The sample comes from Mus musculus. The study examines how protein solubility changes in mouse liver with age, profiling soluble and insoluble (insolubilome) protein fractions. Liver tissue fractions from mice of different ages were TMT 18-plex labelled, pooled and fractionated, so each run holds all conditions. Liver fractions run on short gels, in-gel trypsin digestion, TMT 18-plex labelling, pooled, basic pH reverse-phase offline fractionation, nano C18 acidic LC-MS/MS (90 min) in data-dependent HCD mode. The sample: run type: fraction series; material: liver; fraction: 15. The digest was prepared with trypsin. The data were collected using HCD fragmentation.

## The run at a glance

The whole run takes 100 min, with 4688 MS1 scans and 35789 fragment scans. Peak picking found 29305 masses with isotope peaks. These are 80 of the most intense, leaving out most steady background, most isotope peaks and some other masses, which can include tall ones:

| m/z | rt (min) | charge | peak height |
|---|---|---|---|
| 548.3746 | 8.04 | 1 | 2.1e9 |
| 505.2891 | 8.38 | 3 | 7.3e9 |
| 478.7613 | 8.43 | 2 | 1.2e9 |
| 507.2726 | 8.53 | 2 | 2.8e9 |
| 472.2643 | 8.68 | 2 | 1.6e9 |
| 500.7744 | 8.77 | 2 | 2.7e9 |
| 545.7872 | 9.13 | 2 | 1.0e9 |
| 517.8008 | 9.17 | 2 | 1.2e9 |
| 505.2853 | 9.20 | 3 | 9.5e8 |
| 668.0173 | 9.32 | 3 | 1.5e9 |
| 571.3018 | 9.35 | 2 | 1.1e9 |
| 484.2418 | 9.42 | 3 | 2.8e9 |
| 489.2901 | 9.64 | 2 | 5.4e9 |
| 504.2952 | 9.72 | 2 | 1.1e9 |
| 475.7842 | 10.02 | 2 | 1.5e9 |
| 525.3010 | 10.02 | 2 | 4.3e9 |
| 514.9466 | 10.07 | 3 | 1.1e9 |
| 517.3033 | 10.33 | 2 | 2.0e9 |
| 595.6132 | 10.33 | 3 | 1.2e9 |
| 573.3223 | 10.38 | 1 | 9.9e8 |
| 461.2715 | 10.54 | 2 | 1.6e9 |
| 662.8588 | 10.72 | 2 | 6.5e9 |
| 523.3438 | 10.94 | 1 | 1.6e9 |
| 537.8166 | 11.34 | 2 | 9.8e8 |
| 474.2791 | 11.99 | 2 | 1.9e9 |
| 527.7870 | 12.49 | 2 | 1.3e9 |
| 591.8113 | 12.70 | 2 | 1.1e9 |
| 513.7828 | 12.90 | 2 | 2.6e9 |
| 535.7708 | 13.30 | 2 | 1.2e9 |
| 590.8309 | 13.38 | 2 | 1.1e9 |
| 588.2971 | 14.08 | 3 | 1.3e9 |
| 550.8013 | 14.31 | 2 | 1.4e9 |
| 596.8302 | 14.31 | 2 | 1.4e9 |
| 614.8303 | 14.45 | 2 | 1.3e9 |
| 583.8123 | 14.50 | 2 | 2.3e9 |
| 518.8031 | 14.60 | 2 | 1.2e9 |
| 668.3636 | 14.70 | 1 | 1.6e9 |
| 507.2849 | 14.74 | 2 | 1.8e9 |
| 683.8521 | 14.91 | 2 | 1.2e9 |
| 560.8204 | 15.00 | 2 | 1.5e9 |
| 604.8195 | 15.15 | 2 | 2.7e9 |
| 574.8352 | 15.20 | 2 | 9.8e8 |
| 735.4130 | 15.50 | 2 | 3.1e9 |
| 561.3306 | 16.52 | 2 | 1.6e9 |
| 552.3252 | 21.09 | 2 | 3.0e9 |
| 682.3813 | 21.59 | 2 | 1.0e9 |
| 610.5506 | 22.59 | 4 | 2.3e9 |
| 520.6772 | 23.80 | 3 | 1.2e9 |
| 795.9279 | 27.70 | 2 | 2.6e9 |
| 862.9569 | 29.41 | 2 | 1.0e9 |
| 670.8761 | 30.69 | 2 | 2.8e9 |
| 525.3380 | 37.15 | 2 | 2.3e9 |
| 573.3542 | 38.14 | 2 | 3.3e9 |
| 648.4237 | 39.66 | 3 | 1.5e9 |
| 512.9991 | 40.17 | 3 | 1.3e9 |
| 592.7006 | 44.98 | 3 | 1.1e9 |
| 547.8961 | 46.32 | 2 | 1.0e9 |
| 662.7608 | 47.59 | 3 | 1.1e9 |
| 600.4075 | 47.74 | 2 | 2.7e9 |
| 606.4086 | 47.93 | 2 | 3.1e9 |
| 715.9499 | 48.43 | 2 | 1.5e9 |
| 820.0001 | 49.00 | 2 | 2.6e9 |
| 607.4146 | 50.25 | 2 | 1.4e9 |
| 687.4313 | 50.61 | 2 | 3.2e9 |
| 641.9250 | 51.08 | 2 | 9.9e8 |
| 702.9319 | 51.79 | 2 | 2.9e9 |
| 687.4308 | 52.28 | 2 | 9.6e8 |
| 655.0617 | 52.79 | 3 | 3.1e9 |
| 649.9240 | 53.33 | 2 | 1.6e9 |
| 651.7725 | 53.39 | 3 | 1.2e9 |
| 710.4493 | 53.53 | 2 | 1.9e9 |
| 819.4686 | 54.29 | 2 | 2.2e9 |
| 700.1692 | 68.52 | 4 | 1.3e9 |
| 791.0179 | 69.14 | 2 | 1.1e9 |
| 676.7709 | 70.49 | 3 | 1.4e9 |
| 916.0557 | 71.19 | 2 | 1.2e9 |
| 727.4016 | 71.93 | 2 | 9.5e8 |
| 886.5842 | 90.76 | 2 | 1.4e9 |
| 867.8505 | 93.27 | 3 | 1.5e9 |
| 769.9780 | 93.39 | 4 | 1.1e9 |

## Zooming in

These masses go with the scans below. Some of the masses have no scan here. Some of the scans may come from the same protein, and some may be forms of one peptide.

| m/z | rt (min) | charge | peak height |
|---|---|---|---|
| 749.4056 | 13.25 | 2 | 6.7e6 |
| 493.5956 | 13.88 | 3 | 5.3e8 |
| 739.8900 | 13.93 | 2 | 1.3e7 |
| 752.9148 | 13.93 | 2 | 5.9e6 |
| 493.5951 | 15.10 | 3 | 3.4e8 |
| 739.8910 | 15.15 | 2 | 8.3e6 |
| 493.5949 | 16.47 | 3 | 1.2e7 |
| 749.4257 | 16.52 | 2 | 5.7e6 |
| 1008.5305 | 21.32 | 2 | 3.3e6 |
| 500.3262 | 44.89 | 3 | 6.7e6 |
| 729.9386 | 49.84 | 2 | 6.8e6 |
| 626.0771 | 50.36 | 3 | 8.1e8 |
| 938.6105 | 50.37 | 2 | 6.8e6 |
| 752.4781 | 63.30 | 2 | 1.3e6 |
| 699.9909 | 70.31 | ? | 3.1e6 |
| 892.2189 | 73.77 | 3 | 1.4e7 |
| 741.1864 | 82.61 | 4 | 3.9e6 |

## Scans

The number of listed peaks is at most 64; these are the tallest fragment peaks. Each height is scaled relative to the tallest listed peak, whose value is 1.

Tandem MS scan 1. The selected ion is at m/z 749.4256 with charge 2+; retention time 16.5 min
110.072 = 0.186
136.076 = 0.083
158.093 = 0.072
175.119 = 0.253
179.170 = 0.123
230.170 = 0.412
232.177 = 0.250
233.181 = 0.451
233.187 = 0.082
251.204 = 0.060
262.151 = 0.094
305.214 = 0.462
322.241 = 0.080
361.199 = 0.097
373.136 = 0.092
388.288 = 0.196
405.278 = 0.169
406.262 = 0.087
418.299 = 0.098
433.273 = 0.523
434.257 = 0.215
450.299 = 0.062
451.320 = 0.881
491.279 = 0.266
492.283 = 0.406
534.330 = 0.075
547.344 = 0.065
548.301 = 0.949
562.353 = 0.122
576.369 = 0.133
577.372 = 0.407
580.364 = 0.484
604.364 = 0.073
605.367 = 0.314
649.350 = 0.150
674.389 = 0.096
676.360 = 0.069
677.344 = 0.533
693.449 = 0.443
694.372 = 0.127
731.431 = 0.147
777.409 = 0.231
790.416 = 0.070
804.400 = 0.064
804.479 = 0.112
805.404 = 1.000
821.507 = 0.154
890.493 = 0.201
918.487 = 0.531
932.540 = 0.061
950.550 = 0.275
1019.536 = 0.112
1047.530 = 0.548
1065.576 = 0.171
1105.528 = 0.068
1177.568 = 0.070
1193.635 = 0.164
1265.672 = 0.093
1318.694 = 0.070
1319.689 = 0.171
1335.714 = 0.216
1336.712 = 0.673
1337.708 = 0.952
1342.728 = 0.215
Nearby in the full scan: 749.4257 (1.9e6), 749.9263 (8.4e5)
What each peak is:
305.21,intact tag
373.14,internal DQE
405.28,a1
433.27,b1
451.32,y1
548.30,b2
562.35,y2-H2O
580.36,y2
676.36,b3
693.45,y3
777.41,a4
804.48,y4-H2O
805.40,b4
890.49,a5
918.49,b5
932.54,y5-H2O
950.55,y5
1019.54,a6
1047.53,b6
1065.58,y6
What it could be:
  [+304.2071]-QDQELEK[+304.2071] [0.99]

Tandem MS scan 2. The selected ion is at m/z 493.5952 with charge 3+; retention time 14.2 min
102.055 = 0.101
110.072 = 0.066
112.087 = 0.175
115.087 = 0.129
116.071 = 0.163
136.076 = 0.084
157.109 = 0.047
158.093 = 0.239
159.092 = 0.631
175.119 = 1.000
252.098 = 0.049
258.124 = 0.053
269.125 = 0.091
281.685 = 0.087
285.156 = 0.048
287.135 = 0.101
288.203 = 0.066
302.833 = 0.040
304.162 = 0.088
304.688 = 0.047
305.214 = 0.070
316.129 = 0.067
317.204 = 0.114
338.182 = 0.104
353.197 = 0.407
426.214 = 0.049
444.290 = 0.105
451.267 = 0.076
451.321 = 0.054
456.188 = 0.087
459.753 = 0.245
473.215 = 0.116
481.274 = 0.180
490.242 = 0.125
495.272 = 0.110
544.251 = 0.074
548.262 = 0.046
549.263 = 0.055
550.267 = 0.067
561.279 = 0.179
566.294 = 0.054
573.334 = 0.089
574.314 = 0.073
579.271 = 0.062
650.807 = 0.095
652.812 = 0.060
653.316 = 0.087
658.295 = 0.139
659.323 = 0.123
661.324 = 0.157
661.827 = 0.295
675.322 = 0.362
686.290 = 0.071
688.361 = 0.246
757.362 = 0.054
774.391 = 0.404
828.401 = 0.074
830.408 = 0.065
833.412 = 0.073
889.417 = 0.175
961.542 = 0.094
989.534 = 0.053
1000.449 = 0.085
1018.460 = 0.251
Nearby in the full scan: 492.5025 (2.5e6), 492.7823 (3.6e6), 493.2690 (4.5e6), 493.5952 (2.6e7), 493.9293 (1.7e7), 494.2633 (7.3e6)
What each peak is:
102.06,Imm-E
112.09,Imm-R-NH3
157.11,y1-H2O
158.09,y1-NH3
159.09,Imm-W
175.12,y1
258.12,internal AW
285.16,internal VNA
287.14,y2-NH3
304.16,y2
305.21,intact tag
316.13,internal WE
353.20,b3(2+)
459.75,b5(2+)
473.22,y3-NH3
490.24,y3
495.27,b6(2+)
544.25,y4-NH3
561.28,y4
573.33,b2-NH3
658.30,y5-NH3
675.32,y5
688.36,b3-NH3
757.36,y6-NH3
774.39,y6
889.42,y7
961.54,a6
989.53,b6
1000.45,y8-H2O
1018.46,y8
What it could be:
  [+304.2071]-REDVNAWER [0.99]

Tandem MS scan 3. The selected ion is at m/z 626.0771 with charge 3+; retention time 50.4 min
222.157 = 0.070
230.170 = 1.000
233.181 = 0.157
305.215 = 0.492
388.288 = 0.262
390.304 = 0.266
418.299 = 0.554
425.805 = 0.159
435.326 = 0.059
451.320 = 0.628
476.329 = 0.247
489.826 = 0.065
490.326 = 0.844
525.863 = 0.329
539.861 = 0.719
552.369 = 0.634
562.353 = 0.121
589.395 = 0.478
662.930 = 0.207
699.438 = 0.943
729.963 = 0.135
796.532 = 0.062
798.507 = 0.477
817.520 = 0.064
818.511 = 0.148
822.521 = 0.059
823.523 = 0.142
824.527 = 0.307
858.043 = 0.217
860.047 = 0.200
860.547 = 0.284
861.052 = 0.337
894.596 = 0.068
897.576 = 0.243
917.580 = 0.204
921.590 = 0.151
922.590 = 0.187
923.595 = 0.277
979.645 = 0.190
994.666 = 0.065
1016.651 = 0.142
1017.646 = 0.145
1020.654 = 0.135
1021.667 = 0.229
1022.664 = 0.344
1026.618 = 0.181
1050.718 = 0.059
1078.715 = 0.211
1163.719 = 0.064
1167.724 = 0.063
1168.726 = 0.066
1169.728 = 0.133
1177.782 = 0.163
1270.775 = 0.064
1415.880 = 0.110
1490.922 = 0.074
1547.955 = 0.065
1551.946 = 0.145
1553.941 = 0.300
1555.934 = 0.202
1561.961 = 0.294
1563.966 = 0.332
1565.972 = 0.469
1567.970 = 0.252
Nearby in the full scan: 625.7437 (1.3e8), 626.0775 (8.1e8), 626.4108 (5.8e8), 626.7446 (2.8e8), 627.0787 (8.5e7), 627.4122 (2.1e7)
What each peak is:
305.22,intact tag
390.30,a1
418.30,b1
425.81,b2(2+)
451.32,y1
490.33,b3(2+)
539.86,b4(2+)
552.37,y2
562.35,internal K[+304.2071]E
589.40,b5(2+)
662.93,b6(2+)
699.44,y3
729.96,y7(2+)
798.51,y4
897.58,y5
979.65,b3
1026.62,y6
1050.72,a4
1078.72,b4
1177.78,b5
What it could be:
  [+304.2071]-LK[+304.2071]EVVFTK[+304.2071] [0.99]

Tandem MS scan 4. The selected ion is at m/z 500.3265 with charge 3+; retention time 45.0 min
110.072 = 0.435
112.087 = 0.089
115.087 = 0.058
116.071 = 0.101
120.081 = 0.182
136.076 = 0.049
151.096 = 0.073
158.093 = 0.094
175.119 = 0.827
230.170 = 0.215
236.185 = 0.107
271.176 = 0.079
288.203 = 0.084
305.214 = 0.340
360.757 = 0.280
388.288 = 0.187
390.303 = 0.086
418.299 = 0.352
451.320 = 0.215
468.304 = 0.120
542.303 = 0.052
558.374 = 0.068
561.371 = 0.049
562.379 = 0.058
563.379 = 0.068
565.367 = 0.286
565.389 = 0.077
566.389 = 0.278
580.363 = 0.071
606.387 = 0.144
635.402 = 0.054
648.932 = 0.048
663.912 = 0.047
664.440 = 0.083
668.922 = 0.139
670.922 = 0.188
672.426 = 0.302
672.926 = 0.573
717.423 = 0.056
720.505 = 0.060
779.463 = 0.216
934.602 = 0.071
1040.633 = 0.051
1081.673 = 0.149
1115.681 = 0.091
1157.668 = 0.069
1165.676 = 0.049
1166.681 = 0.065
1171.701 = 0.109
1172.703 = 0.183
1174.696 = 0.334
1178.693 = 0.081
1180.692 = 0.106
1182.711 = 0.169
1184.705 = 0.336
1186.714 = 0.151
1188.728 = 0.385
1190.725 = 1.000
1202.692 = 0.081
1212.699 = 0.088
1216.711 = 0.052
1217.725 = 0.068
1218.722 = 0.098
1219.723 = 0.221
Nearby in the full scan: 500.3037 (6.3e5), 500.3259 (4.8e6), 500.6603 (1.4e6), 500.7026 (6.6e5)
What each peak is:
112.09,Imm-R-NH3
120.08,Imm-F
158.09,y1-NH3
175.12,y1
271.18,y2-NH3
288.20,y2
305.21,intact tag
360.76,y3(2+)
390.30,a1
418.30,b1
565.37,b2
606.39,b5(2+)
664.44,b3
720.51,y3
779.46,b4
934.60,y5
1081.67,y6
What it could be:
  [+304.2071]-LFVDK[+304.2071]IR [0.99]

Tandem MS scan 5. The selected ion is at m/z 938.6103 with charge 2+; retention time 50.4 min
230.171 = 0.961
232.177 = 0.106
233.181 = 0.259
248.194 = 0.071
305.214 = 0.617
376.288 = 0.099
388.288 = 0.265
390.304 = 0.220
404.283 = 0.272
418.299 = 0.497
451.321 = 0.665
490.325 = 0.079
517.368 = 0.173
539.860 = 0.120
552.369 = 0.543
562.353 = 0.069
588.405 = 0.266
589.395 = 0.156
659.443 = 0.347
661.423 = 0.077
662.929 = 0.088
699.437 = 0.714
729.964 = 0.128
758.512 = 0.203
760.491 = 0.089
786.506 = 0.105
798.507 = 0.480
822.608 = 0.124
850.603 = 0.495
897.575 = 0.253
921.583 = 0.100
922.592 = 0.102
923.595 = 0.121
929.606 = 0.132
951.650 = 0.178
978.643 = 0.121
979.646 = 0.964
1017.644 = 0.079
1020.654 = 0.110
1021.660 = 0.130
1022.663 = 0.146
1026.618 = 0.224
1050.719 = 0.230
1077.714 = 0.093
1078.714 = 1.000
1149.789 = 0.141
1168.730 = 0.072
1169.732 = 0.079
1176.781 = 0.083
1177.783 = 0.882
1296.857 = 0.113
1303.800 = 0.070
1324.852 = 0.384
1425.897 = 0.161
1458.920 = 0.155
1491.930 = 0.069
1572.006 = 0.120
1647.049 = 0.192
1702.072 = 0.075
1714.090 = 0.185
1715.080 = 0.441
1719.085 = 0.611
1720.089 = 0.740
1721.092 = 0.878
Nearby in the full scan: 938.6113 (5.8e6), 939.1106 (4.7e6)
Same neutral mass as scan 3, at another charge and at about the same time. Shared peaks include that scan's b6(2+), y1, y2, y3, y4, y5, y6 and y7(2+).
What each peak is:
305.21,intact tag
390.30,a1
418.30,b1
451.32,y1
539.86,b4(2+)
552.37,y2
562.35,internal K[+304.2071]E
589.40,b5(2+)
661.42,internal K[+304.2071]EV
662.93,b6(2+)
699.44,y3
729.96,y7(2+)
760.49,internal K[+304.2071]EVV
798.51,y4
822.61,a2
850.60,b2
897.58,y5
929.61,prec-H2O(2+)
951.65,a3
979.65,b3
1026.62,y6
1050.72,a4
1078.71,b4
1149.79,a5
1177.78,b5
1296.86,a6
1324.85,b6
1425.90,b7
1458.92,y7
What it could be:
  [+304.2071]-LK[+304.2071]EVVFTK[+304.2071] [0.99]

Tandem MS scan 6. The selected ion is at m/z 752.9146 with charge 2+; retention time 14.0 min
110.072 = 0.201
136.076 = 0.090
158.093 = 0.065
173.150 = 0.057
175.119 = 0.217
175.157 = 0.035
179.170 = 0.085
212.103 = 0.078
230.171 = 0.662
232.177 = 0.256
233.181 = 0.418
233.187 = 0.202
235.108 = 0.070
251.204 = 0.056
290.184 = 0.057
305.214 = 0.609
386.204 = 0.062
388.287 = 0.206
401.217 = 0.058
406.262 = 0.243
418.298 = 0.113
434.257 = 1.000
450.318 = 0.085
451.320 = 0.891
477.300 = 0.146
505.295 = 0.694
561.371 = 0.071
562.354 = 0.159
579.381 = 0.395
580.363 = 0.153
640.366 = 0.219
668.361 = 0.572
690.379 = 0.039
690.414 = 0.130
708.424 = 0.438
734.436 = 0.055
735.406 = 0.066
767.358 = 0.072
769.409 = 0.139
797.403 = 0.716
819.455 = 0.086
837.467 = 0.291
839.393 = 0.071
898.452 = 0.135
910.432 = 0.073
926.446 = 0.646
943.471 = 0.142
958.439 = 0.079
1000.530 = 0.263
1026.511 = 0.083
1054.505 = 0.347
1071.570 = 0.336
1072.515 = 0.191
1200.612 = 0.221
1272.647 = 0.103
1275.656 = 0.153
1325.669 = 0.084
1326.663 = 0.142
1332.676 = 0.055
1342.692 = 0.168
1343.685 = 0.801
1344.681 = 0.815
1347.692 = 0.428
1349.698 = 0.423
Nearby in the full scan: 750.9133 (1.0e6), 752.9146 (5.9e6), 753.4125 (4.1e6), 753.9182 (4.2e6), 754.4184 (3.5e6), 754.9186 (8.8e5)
What each peak is:
136.08,Imm-Y
235.11,internal AY
305.21,intact tag
406.26,a1
434.26,b1
451.32,y1
477.30,a2
505.30,b2
561.37,y2-H2O
562.35,y2-NH3
579.38,y2
640.37,a3
668.36,b3
690.41,y3-H2O
708.42,y3
769.41,a4
797.40,b4
819.46,y4-H2O
837.47,y4
898.45,a5
926.45,b5
1000.53,y5
1026.51,a6
1054.51,b6
1071.57,y6
What it could be:
  [+304.2071]-EAYEEQK[+304.2071] [0.99]

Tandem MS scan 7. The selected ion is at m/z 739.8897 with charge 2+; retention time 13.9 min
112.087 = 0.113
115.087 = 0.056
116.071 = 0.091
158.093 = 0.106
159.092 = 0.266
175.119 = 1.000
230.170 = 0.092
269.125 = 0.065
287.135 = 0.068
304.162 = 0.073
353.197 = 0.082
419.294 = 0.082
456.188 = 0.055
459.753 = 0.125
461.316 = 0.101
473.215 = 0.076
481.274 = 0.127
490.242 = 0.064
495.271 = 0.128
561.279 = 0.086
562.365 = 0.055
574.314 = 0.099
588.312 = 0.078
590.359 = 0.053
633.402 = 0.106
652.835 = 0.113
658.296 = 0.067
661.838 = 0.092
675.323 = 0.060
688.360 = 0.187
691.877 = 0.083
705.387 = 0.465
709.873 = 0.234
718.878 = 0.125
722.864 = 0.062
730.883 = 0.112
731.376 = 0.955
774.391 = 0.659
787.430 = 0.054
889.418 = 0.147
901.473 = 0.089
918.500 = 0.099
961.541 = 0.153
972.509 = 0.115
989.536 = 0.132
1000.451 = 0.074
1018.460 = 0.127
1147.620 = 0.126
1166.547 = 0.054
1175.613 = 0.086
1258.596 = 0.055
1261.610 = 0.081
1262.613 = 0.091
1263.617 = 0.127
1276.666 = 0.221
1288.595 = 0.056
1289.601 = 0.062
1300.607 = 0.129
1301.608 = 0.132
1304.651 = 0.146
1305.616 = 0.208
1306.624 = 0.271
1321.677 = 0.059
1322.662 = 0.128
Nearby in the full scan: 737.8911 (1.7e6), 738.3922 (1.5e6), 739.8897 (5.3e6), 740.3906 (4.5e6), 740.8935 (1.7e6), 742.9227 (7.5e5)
The same neutral mass as scan 2, at another charge and at about the same time. Recurring here: that scan's y1, y2, y3, y4, y5, y6, y7 and y8.
What each peak is:
112.09,Imm-R-NH3
158.09,y1-NH3
159.09,Imm-W
175.12,y1
287.14,y2-NH3
304.16,y2
459.75,b5(2+)
461.32,b1
473.22,y3-NH3
490.24,y3
495.27,b6(2+)
561.28,y4
562.37,a2
588.31,b7(2+)
590.36,b2
652.84,b8(2+)
658.30,y5-NH3
675.32,y5
688.36,b3-NH3
705.39,b3
730.88,prec-H2O(2+)
731.38,prec-NH3(2+)
774.39,y6
787.43,b4-NH3
889.42,y7
901.47,b5-NH3
918.50,b5
961.54,a6
972.51,b6-NH3
989.54,b6
1000.45,y8-H2O
1018.46,y8
1147.62,a7
1175.61,b7
1276.67,a8
1304.65,b8
What it could be:
  [+304.2071]-REDVNAWER [0.99]

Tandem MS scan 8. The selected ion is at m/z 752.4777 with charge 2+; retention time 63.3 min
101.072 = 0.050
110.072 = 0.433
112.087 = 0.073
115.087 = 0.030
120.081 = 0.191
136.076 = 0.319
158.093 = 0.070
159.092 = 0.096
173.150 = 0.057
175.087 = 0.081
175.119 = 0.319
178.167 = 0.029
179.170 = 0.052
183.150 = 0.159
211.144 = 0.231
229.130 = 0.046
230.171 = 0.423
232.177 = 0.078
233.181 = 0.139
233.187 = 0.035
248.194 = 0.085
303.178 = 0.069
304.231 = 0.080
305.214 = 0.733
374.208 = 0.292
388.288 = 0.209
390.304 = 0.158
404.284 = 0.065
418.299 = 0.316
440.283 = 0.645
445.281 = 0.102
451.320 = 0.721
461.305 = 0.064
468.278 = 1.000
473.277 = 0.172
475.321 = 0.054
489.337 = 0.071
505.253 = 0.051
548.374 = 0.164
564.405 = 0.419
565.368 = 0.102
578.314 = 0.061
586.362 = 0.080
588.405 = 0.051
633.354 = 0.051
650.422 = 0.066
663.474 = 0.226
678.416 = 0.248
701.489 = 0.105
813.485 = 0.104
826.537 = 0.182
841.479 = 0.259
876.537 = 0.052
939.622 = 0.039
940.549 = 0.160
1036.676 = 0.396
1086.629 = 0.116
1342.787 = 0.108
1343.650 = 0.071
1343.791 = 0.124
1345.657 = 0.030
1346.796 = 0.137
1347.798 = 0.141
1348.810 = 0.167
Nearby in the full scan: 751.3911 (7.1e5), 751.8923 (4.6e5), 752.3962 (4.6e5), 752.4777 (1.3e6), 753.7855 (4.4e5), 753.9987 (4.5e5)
What each peak is:
136.08,Imm-Y
183.15,internal PL-CO
211.14,internal PL
305.21,intact tag
374.21,internal PLY
440.28,a1
451.32,y1
468.28,b1
473.28,internal PLYV
564.41,y2
586.36,internal PLYVL
650.42,a3
663.47,y3
678.42,b3
813.49,a4
826.54,y4
841.48,b4
939.62,y5
940.55,b5
1036.68,y6
What it could be:
  [+304.2071]-YPLYVLK[+304.2071] [0.99]

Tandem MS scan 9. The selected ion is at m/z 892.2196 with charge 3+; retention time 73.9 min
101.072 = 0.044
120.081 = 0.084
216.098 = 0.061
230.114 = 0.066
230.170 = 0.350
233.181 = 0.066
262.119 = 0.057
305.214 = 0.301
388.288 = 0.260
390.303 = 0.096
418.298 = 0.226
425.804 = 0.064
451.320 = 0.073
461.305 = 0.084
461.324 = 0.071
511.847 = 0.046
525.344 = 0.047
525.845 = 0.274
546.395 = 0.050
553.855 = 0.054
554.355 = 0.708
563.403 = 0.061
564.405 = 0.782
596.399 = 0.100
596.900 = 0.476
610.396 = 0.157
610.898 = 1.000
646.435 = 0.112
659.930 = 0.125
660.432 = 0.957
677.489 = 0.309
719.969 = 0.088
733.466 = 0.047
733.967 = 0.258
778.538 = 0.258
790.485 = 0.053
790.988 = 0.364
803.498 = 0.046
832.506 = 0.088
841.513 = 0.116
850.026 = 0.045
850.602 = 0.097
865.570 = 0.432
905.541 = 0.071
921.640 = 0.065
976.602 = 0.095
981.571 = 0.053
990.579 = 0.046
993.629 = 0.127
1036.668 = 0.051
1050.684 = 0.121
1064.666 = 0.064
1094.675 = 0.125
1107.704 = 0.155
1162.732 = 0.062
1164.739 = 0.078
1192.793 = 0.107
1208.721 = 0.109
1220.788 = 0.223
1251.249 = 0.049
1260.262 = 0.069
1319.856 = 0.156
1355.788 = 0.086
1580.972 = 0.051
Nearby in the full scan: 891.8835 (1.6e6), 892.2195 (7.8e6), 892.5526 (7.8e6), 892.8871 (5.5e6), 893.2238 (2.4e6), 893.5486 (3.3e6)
What each peak is:
101.07,Imm-Q
120.08,Imm-F
216.10,internal NT
230.11,internal TQ
262.12,internal FN
305.21,intact tag
390.30,a1
418.30,b1
425.80,b2(2+)
461.32,b3(2+)
525.85,b4(2+)
546.40,y2-H2O
554.36,b5(2+)
564.41,y2
610.90,b6(2+)
660.43,b7(2+)
677.49,y3
733.97,b8(2+)
778.54,y4
790.99,b9(2+)
832.51,b10-H2O(2+)
841.51,b10(2+)
850.60,b2
865.57,y5
905.54,b11(2+)
921.64,b3
976.60,y6-NH3
990.58,b13-H2O(2+)
993.63,y6
1050.68,b4
1094.68,y7
1107.70,b5
1192.79,a6
1208.72,y8
1220.79,b6
1319.86,b7
1355.79,y9
1580.97,b9
What it could be:
  [+304.2071]-IK[+304.2071]AEGIVFNTQSTIK[+304.2071]L [0.99]

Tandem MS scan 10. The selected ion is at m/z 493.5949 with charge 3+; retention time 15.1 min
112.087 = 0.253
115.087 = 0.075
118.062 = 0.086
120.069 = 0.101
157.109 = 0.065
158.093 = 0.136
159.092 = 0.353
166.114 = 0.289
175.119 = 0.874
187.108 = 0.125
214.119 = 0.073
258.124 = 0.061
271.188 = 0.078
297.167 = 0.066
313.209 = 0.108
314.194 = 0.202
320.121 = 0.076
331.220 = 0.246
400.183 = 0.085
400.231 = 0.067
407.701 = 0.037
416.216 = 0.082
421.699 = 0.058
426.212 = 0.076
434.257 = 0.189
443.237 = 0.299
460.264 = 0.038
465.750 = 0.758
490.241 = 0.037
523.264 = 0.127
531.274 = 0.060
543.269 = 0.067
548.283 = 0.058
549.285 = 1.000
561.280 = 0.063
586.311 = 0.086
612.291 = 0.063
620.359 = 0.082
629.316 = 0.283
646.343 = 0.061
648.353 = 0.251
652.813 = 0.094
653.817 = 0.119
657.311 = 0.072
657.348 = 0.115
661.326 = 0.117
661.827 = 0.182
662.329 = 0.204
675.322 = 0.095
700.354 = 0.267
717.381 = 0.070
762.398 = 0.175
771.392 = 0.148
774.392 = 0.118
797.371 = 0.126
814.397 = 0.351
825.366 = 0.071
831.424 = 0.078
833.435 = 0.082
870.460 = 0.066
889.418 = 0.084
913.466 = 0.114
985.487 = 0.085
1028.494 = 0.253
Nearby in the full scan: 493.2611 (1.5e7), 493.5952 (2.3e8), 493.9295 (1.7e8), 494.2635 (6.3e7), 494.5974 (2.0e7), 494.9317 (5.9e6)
What each peak is:
112.09,Imm-R-NH3
157.11,y1-H2O
158.09,y1-NH3
159.09,Imm-W
166.11,y2(2+)
175.12,y1
214.12,internal VN
258.12,internal AW
313.21,y2-H2O
314.19,y2-NH3
331.22,y2
400.18,internal DVNA
407.70,y6-NH3(2+)
416.22,y6(2+)
434.26,b1
443.24,y3-NH3
460.26,y3
465.75,y7(2+)
523.26,y8(2+)
531.27,b2-H2O
543.27,internal AWER
549.29,b2
620.36,a3
629.32,y4-NH3
646.34,y4
648.35,b3
700.35,y5-NH3
717.38,y5
762.40,b4
814.40,y6-NH3
831.42,y6
833.44,b5
913.47,y7-NH3
1028.49,y8-NH3
What it could be:
  [+304.2071]-EDVNAWERR [0.99]

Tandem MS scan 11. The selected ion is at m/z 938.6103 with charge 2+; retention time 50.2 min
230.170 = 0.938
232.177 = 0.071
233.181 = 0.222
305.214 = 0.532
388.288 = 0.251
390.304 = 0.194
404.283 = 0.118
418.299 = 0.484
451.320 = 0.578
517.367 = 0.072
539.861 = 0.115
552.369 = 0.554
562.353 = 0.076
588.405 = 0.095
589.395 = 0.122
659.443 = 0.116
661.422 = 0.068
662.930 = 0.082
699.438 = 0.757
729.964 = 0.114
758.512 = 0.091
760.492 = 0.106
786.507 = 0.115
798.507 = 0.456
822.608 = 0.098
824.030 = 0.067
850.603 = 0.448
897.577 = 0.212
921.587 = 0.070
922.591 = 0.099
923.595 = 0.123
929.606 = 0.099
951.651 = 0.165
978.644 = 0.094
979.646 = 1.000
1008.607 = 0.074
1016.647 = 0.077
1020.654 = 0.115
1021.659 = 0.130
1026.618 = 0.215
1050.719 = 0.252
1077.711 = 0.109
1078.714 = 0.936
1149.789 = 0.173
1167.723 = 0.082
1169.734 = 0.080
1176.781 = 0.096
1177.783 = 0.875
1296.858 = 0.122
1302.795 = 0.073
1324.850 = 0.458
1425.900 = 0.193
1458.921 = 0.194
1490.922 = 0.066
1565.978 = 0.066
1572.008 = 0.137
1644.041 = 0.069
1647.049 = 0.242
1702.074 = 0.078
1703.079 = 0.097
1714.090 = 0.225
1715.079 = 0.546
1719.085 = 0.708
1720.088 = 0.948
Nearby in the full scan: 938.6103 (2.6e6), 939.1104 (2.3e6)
The same precursor as scan 5 and at about the same time. Shared peaks include scan 5's y1, y2, y3, y4, y5, y6, y7 and y7(2+).
What each peak is:
305.21,intact tag
390.30,a1
418.30,b1
451.32,y1
539.86,b4(2+)
552.37,y2
562.35,internal K[+304.2071]E
589.40,b5(2+)
661.42,internal K[+304.2071]EV
662.93,b6(2+)
699.44,y3
729.96,y7(2+)
760.49,internal K[+304.2071]EVV
798.51,y4
822.61,a2
850.60,b2
897.58,y5
929.61,prec-H2O(2+)
951.65,a3
979.65,b3
1008.61,y6-H2O
1026.62,y6
1050.72,a4
1078.71,b4
1149.79,a5
1177.78,b5
1296.86,a6
1324.85,b6
1425.90,b7
1458.92,y7
What it could be:
  [+304.2071]-LK[+304.2071]EVVFTK[+304.2071] [0.99]

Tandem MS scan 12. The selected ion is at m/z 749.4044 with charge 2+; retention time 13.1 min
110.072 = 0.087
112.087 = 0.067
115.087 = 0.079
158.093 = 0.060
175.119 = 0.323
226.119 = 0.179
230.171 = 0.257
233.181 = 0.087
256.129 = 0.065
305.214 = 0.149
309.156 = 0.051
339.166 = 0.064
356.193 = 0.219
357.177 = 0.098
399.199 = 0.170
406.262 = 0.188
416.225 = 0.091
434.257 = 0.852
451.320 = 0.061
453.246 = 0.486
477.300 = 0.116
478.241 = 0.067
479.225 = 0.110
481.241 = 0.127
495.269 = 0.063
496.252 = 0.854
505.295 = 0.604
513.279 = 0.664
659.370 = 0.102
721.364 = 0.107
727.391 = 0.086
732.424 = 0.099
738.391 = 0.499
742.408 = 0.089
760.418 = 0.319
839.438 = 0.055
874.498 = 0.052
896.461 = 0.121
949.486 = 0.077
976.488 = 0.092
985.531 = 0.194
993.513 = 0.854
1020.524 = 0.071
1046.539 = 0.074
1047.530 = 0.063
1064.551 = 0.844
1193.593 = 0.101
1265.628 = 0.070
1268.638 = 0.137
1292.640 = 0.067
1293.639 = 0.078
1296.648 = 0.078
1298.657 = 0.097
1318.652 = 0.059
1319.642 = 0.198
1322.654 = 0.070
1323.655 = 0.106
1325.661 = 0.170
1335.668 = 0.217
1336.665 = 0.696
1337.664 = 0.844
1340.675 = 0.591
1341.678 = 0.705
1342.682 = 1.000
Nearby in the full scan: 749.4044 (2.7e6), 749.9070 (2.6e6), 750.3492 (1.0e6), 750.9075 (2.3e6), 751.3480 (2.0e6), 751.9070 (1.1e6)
What each peak is:
112.09,Imm-R-NH3
158.09,y1-NH3
175.12,y1
226.12,internal PQ
256.13,internal PGT
305.21,intact tag
339.17,internal PPGS
399.20,y4-NH3
406.26,a1
416.23,y4
434.26,b1
477.30,a2
481.24,internal PGTPQ
495.27,y5-H2O
496.25,y5-NH3
505.30,b2
513.28,y5
659.37,b4
721.36,y7-NH3
732.42,a5
738.39,y7
742.41,b5-H2O
760.42,b5
839.44,y8
896.46,y9
976.49,y10-NH3
985.53,b7
993.51,y10
1046.54,y11-H2O
1047.53,y11-NH3
1064.55,y11
What it could be:
  [+304.2071]-EAPGTPQPPGSR [0.99]

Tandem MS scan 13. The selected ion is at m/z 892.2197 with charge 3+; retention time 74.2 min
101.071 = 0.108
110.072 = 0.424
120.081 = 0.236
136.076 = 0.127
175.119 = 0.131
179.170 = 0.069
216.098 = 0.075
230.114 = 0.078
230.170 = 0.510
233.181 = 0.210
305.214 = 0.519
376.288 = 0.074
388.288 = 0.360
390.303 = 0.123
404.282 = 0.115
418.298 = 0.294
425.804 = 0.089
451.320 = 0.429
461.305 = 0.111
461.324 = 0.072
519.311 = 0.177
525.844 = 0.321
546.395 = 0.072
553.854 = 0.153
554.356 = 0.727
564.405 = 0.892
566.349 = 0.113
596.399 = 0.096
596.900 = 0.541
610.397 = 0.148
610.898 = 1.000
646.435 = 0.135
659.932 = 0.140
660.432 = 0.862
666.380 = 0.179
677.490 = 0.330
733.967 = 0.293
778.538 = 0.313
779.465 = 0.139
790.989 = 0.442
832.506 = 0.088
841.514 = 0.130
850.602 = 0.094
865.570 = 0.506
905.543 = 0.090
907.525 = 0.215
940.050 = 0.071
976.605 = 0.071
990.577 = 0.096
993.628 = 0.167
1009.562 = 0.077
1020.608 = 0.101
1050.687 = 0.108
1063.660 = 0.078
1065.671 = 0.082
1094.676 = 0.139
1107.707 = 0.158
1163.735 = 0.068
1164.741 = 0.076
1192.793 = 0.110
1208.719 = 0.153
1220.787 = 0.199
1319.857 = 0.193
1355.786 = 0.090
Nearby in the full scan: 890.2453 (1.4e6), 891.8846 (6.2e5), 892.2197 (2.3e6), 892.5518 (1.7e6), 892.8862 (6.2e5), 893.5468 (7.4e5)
Same precursor as scan 9 and at about the same time. The peaks in common include scan 9's y2, y3, y4, y5, y6, y7, y8 and y9.
What each peak is:
101.07,Imm-Q
120.08,Imm-F
216.10,internal NT
230.11,internal TQ
305.21,intact tag
390.30,a1
418.30,b1
425.80,b2(2+)
461.32,b3(2+)
525.84,b4(2+)
546.40,y2-H2O
554.36,b5(2+)
564.41,y2
610.90,b6(2+)
660.43,b7(2+)
677.49,y3
733.97,b8(2+)
778.54,y4
790.99,b9(2+)
832.51,b10-H2O(2+)
841.51,b10(2+)
850.60,b2
865.57,y5
905.54,b11(2+)
940.05,b12-H2O(2+)
976.61,y6-NH3
990.58,b13-H2O(2+)
993.63,y6
1050.69,b4
1094.68,y7
1107.71,b5
1192.79,a6
1208.72,y8
1220.79,b6
1319.86,b7
1355.79,y9
What it could be:
  [+304.2071]-IK[+304.2071]AEGIVFNTQSTIK[+304.2071]L [0.99]

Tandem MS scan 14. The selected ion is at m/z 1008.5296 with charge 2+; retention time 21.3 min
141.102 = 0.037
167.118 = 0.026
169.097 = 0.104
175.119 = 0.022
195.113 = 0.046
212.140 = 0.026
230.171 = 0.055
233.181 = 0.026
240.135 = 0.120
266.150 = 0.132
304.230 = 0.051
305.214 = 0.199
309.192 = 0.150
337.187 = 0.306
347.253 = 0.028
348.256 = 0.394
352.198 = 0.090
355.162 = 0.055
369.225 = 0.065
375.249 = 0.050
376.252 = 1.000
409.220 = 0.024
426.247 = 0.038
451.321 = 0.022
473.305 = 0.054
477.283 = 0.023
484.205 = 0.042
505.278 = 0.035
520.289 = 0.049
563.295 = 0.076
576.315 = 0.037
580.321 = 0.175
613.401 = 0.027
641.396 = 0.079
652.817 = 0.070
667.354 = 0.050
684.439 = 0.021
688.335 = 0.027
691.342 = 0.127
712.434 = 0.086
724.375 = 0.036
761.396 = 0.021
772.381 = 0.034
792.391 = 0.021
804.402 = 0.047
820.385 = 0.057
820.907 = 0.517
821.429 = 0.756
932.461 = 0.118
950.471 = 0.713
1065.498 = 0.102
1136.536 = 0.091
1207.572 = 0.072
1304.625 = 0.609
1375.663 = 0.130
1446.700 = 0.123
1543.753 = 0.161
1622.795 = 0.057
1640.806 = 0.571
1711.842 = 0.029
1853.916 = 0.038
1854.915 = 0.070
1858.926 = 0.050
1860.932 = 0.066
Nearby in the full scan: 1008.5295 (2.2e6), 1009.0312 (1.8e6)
What each peak is:
141.10,internal PA-CO
167.12,internal PP-CO
169.10,internal PA
175.12,y1
195.11,internal PP
240.14,internal PAA
266.15,internal PPA
305.21,intact tag
337.19,internal PPAA
348.26,a1
352.20,y3-NH3
355.16,internal PAAD
369.23,y3
376.25,b1
409.22,y4-NH3
426.25,y4
473.31,b2
484.21,internal PAADE
505.28,internal PPAAPA
563.30,y6-NH3
580.32,y6
613.40,a4
641.40,b4
652.82,y14(2+)
667.35,y7
684.44,a5
688.34,y15(2+)
712.43,b5
724.38,y8
772.38,y17(2+)
804.40,y9-NH3
820.91,y18(2+)
821.43,y9
932.46,y10-H2O
950.47,y10
1065.50,y11
1136.54,y12
1207.57,y13
1304.63,y14
1375.66,y15
1446.70,y16
1543.75,y17
1622.80,y18-H2O
1640.81,y18
What it could be:
  [+304.2071]-APPAAPAADEPGSPGGPPR [0.99]

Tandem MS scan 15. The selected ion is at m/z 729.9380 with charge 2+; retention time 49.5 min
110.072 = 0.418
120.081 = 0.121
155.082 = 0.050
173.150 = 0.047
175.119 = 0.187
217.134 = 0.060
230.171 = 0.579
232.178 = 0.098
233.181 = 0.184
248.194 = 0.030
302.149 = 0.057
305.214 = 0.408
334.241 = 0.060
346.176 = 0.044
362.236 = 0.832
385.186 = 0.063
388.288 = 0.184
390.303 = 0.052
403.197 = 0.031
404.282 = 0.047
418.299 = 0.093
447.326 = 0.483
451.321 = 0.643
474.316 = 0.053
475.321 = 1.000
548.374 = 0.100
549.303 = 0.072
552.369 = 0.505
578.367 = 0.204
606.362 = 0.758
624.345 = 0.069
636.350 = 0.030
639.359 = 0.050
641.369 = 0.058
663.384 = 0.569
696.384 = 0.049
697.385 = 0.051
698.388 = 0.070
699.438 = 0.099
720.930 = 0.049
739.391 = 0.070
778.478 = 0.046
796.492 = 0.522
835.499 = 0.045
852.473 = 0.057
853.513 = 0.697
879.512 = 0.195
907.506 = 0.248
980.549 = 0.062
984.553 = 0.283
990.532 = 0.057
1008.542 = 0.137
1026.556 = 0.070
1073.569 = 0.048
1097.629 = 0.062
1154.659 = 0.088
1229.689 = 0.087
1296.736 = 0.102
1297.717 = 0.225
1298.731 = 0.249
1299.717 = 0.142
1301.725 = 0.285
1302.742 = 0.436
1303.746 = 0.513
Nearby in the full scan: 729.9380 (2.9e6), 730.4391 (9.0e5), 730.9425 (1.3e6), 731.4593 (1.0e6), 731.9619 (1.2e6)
What each peak is:
120.08,Imm-F
155.08,internal GP
302.15,internal GPF
305.21,intact tag
334.24,a1
346.18,internal PFT
362.24,b1
403.20,internal GPFT
447.33,a2
451.32,y1
475.32,b2
552.37,y2
578.37,a3
606.36,b3
663.38,b4
699.44,y3
720.93,prec-H2O(2+)
778.48,y4-H2O
796.49,y4
835.50,y5-H2O
853.51,y5
879.51,a6
907.51,b6
984.55,y6
1097.63,y7
What it could be:
  [+304.2071]-GLMGPFTK[+304.2071] [0.99]

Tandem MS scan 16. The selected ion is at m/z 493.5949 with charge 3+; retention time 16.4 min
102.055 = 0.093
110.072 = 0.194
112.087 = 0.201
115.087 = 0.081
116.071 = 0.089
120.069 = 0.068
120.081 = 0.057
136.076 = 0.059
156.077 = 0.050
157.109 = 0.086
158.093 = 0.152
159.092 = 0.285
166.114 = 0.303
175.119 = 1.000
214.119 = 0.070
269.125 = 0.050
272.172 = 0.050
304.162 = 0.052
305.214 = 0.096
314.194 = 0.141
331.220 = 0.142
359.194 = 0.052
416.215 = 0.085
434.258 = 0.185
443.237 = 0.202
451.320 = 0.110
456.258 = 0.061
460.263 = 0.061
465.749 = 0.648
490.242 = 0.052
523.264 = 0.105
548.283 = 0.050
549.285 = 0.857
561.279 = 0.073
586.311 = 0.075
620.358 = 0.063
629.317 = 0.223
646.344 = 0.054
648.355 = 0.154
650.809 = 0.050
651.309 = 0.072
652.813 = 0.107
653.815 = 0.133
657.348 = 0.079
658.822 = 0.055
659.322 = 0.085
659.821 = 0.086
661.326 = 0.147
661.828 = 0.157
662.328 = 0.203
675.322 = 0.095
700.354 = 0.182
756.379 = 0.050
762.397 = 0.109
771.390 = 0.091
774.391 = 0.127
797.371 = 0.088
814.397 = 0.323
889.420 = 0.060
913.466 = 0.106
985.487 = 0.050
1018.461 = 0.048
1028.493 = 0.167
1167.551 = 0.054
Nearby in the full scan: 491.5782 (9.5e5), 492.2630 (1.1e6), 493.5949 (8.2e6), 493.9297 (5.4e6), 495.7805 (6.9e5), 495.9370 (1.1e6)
Same precursor as scan 10. The peaks in common include scan 10's y1, y2, y2(2+), y3, y4, y6(2+), y7(2+) and y8(2+).
What each peak is:
102.06,Imm-E
112.09,Imm-R-NH3
157.11,y1-H2O
158.09,y1-NH3
159.09,Imm-W
166.11,y2(2+)
175.12,y1
214.12,internal VN
305.21,intact tag
314.19,y2-NH3
331.22,y2
359.19,y5(2+)
416.22,y6(2+)
434.26,b1
443.24,y3-NH3
460.26,y3
465.75,y7(2+)
523.26,y8(2+)
549.29,b2
620.36,a3
629.32,y4-NH3
646.34,y4
648.36,b3
700.35,y5-NH3
762.40,b4
814.40,y6-NH3
913.47,y7-NH3
1028.49,y8-NH3
What it could be:
  [+304.2071]-EDVNAWERR [0.99]

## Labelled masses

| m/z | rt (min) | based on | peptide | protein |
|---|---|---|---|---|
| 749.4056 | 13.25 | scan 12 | [+304.2071]-EAPGTPQPPGSR | Nhsl3 (or a close relative) |
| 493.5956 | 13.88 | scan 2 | [+304.2071]-REDVNAWER | Aass |
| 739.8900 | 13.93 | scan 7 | [+304.2071]-REDVNAWER | Aass |
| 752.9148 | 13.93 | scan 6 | [+304.2071]-EAYEEQK[+304.2071] | Abcc9 |
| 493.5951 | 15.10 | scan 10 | [+304.2071]-EDVNAWERR | Aass |
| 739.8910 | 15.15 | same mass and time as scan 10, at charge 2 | [+304.2071]-EDVNAWERR | Aass |
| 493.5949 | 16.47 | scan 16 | [+304.2071]-EDVNAWERR | Aass |
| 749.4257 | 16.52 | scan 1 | [+304.2071]-QDQELEK[+304.2071] | Abcc9 |
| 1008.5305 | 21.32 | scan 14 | [+304.2071]-APPAAPAADEPGSPGGPPR | Nhsl3 |
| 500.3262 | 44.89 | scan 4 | [+304.2071]-LFVDK[+304.2071]IR | Atp5pf |
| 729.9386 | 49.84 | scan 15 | [+304.2071]-GLMGPFTK[+304.2071] | Aass |
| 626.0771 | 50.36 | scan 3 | [+304.2071]-LK[+304.2071]EVVFTK[+304.2071] | Aass |
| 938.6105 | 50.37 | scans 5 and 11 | [+304.2071]-LK[+304.2071]EVVFTK[+304.2071] | Aass |
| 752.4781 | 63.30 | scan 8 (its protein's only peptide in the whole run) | [+304.2071]-YPLYVLK[+304.2071] | Cpb2 (rests on one peptide) |
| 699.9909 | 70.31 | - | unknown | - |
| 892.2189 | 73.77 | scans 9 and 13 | [+304.2071]-IK[+304.2071]AEGIVFNTQSTIK[+304.2071]L | Aass |
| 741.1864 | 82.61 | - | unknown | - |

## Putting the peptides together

- Scans 1 and 6: 2 peptides of ATP-binding cassette sub-family C member 9 (Abcc9, P70170). These scans cover residues 266-272 and 914-920 of its 1546 residues.
- Scans 2, 3, 5, 7, 9, 10, 11, 13, 15 and 16: 5 peptides of Alpha-aminoadipic semialdehyde synthase, mitochondrial (Aass, Q99K67). These scans cover residues 30-39, 779-786, 894-901 and 911-926 of its 926 residues.
- Scans 12 and 14: 2 peptides of Isoform 2 of NHS-like protein 3 (Nhsl3, A2A7S8-2). These scans cover residues 5-23 and 236-247 of its 1070 residues. 1 of the peptides could also come from a close relative.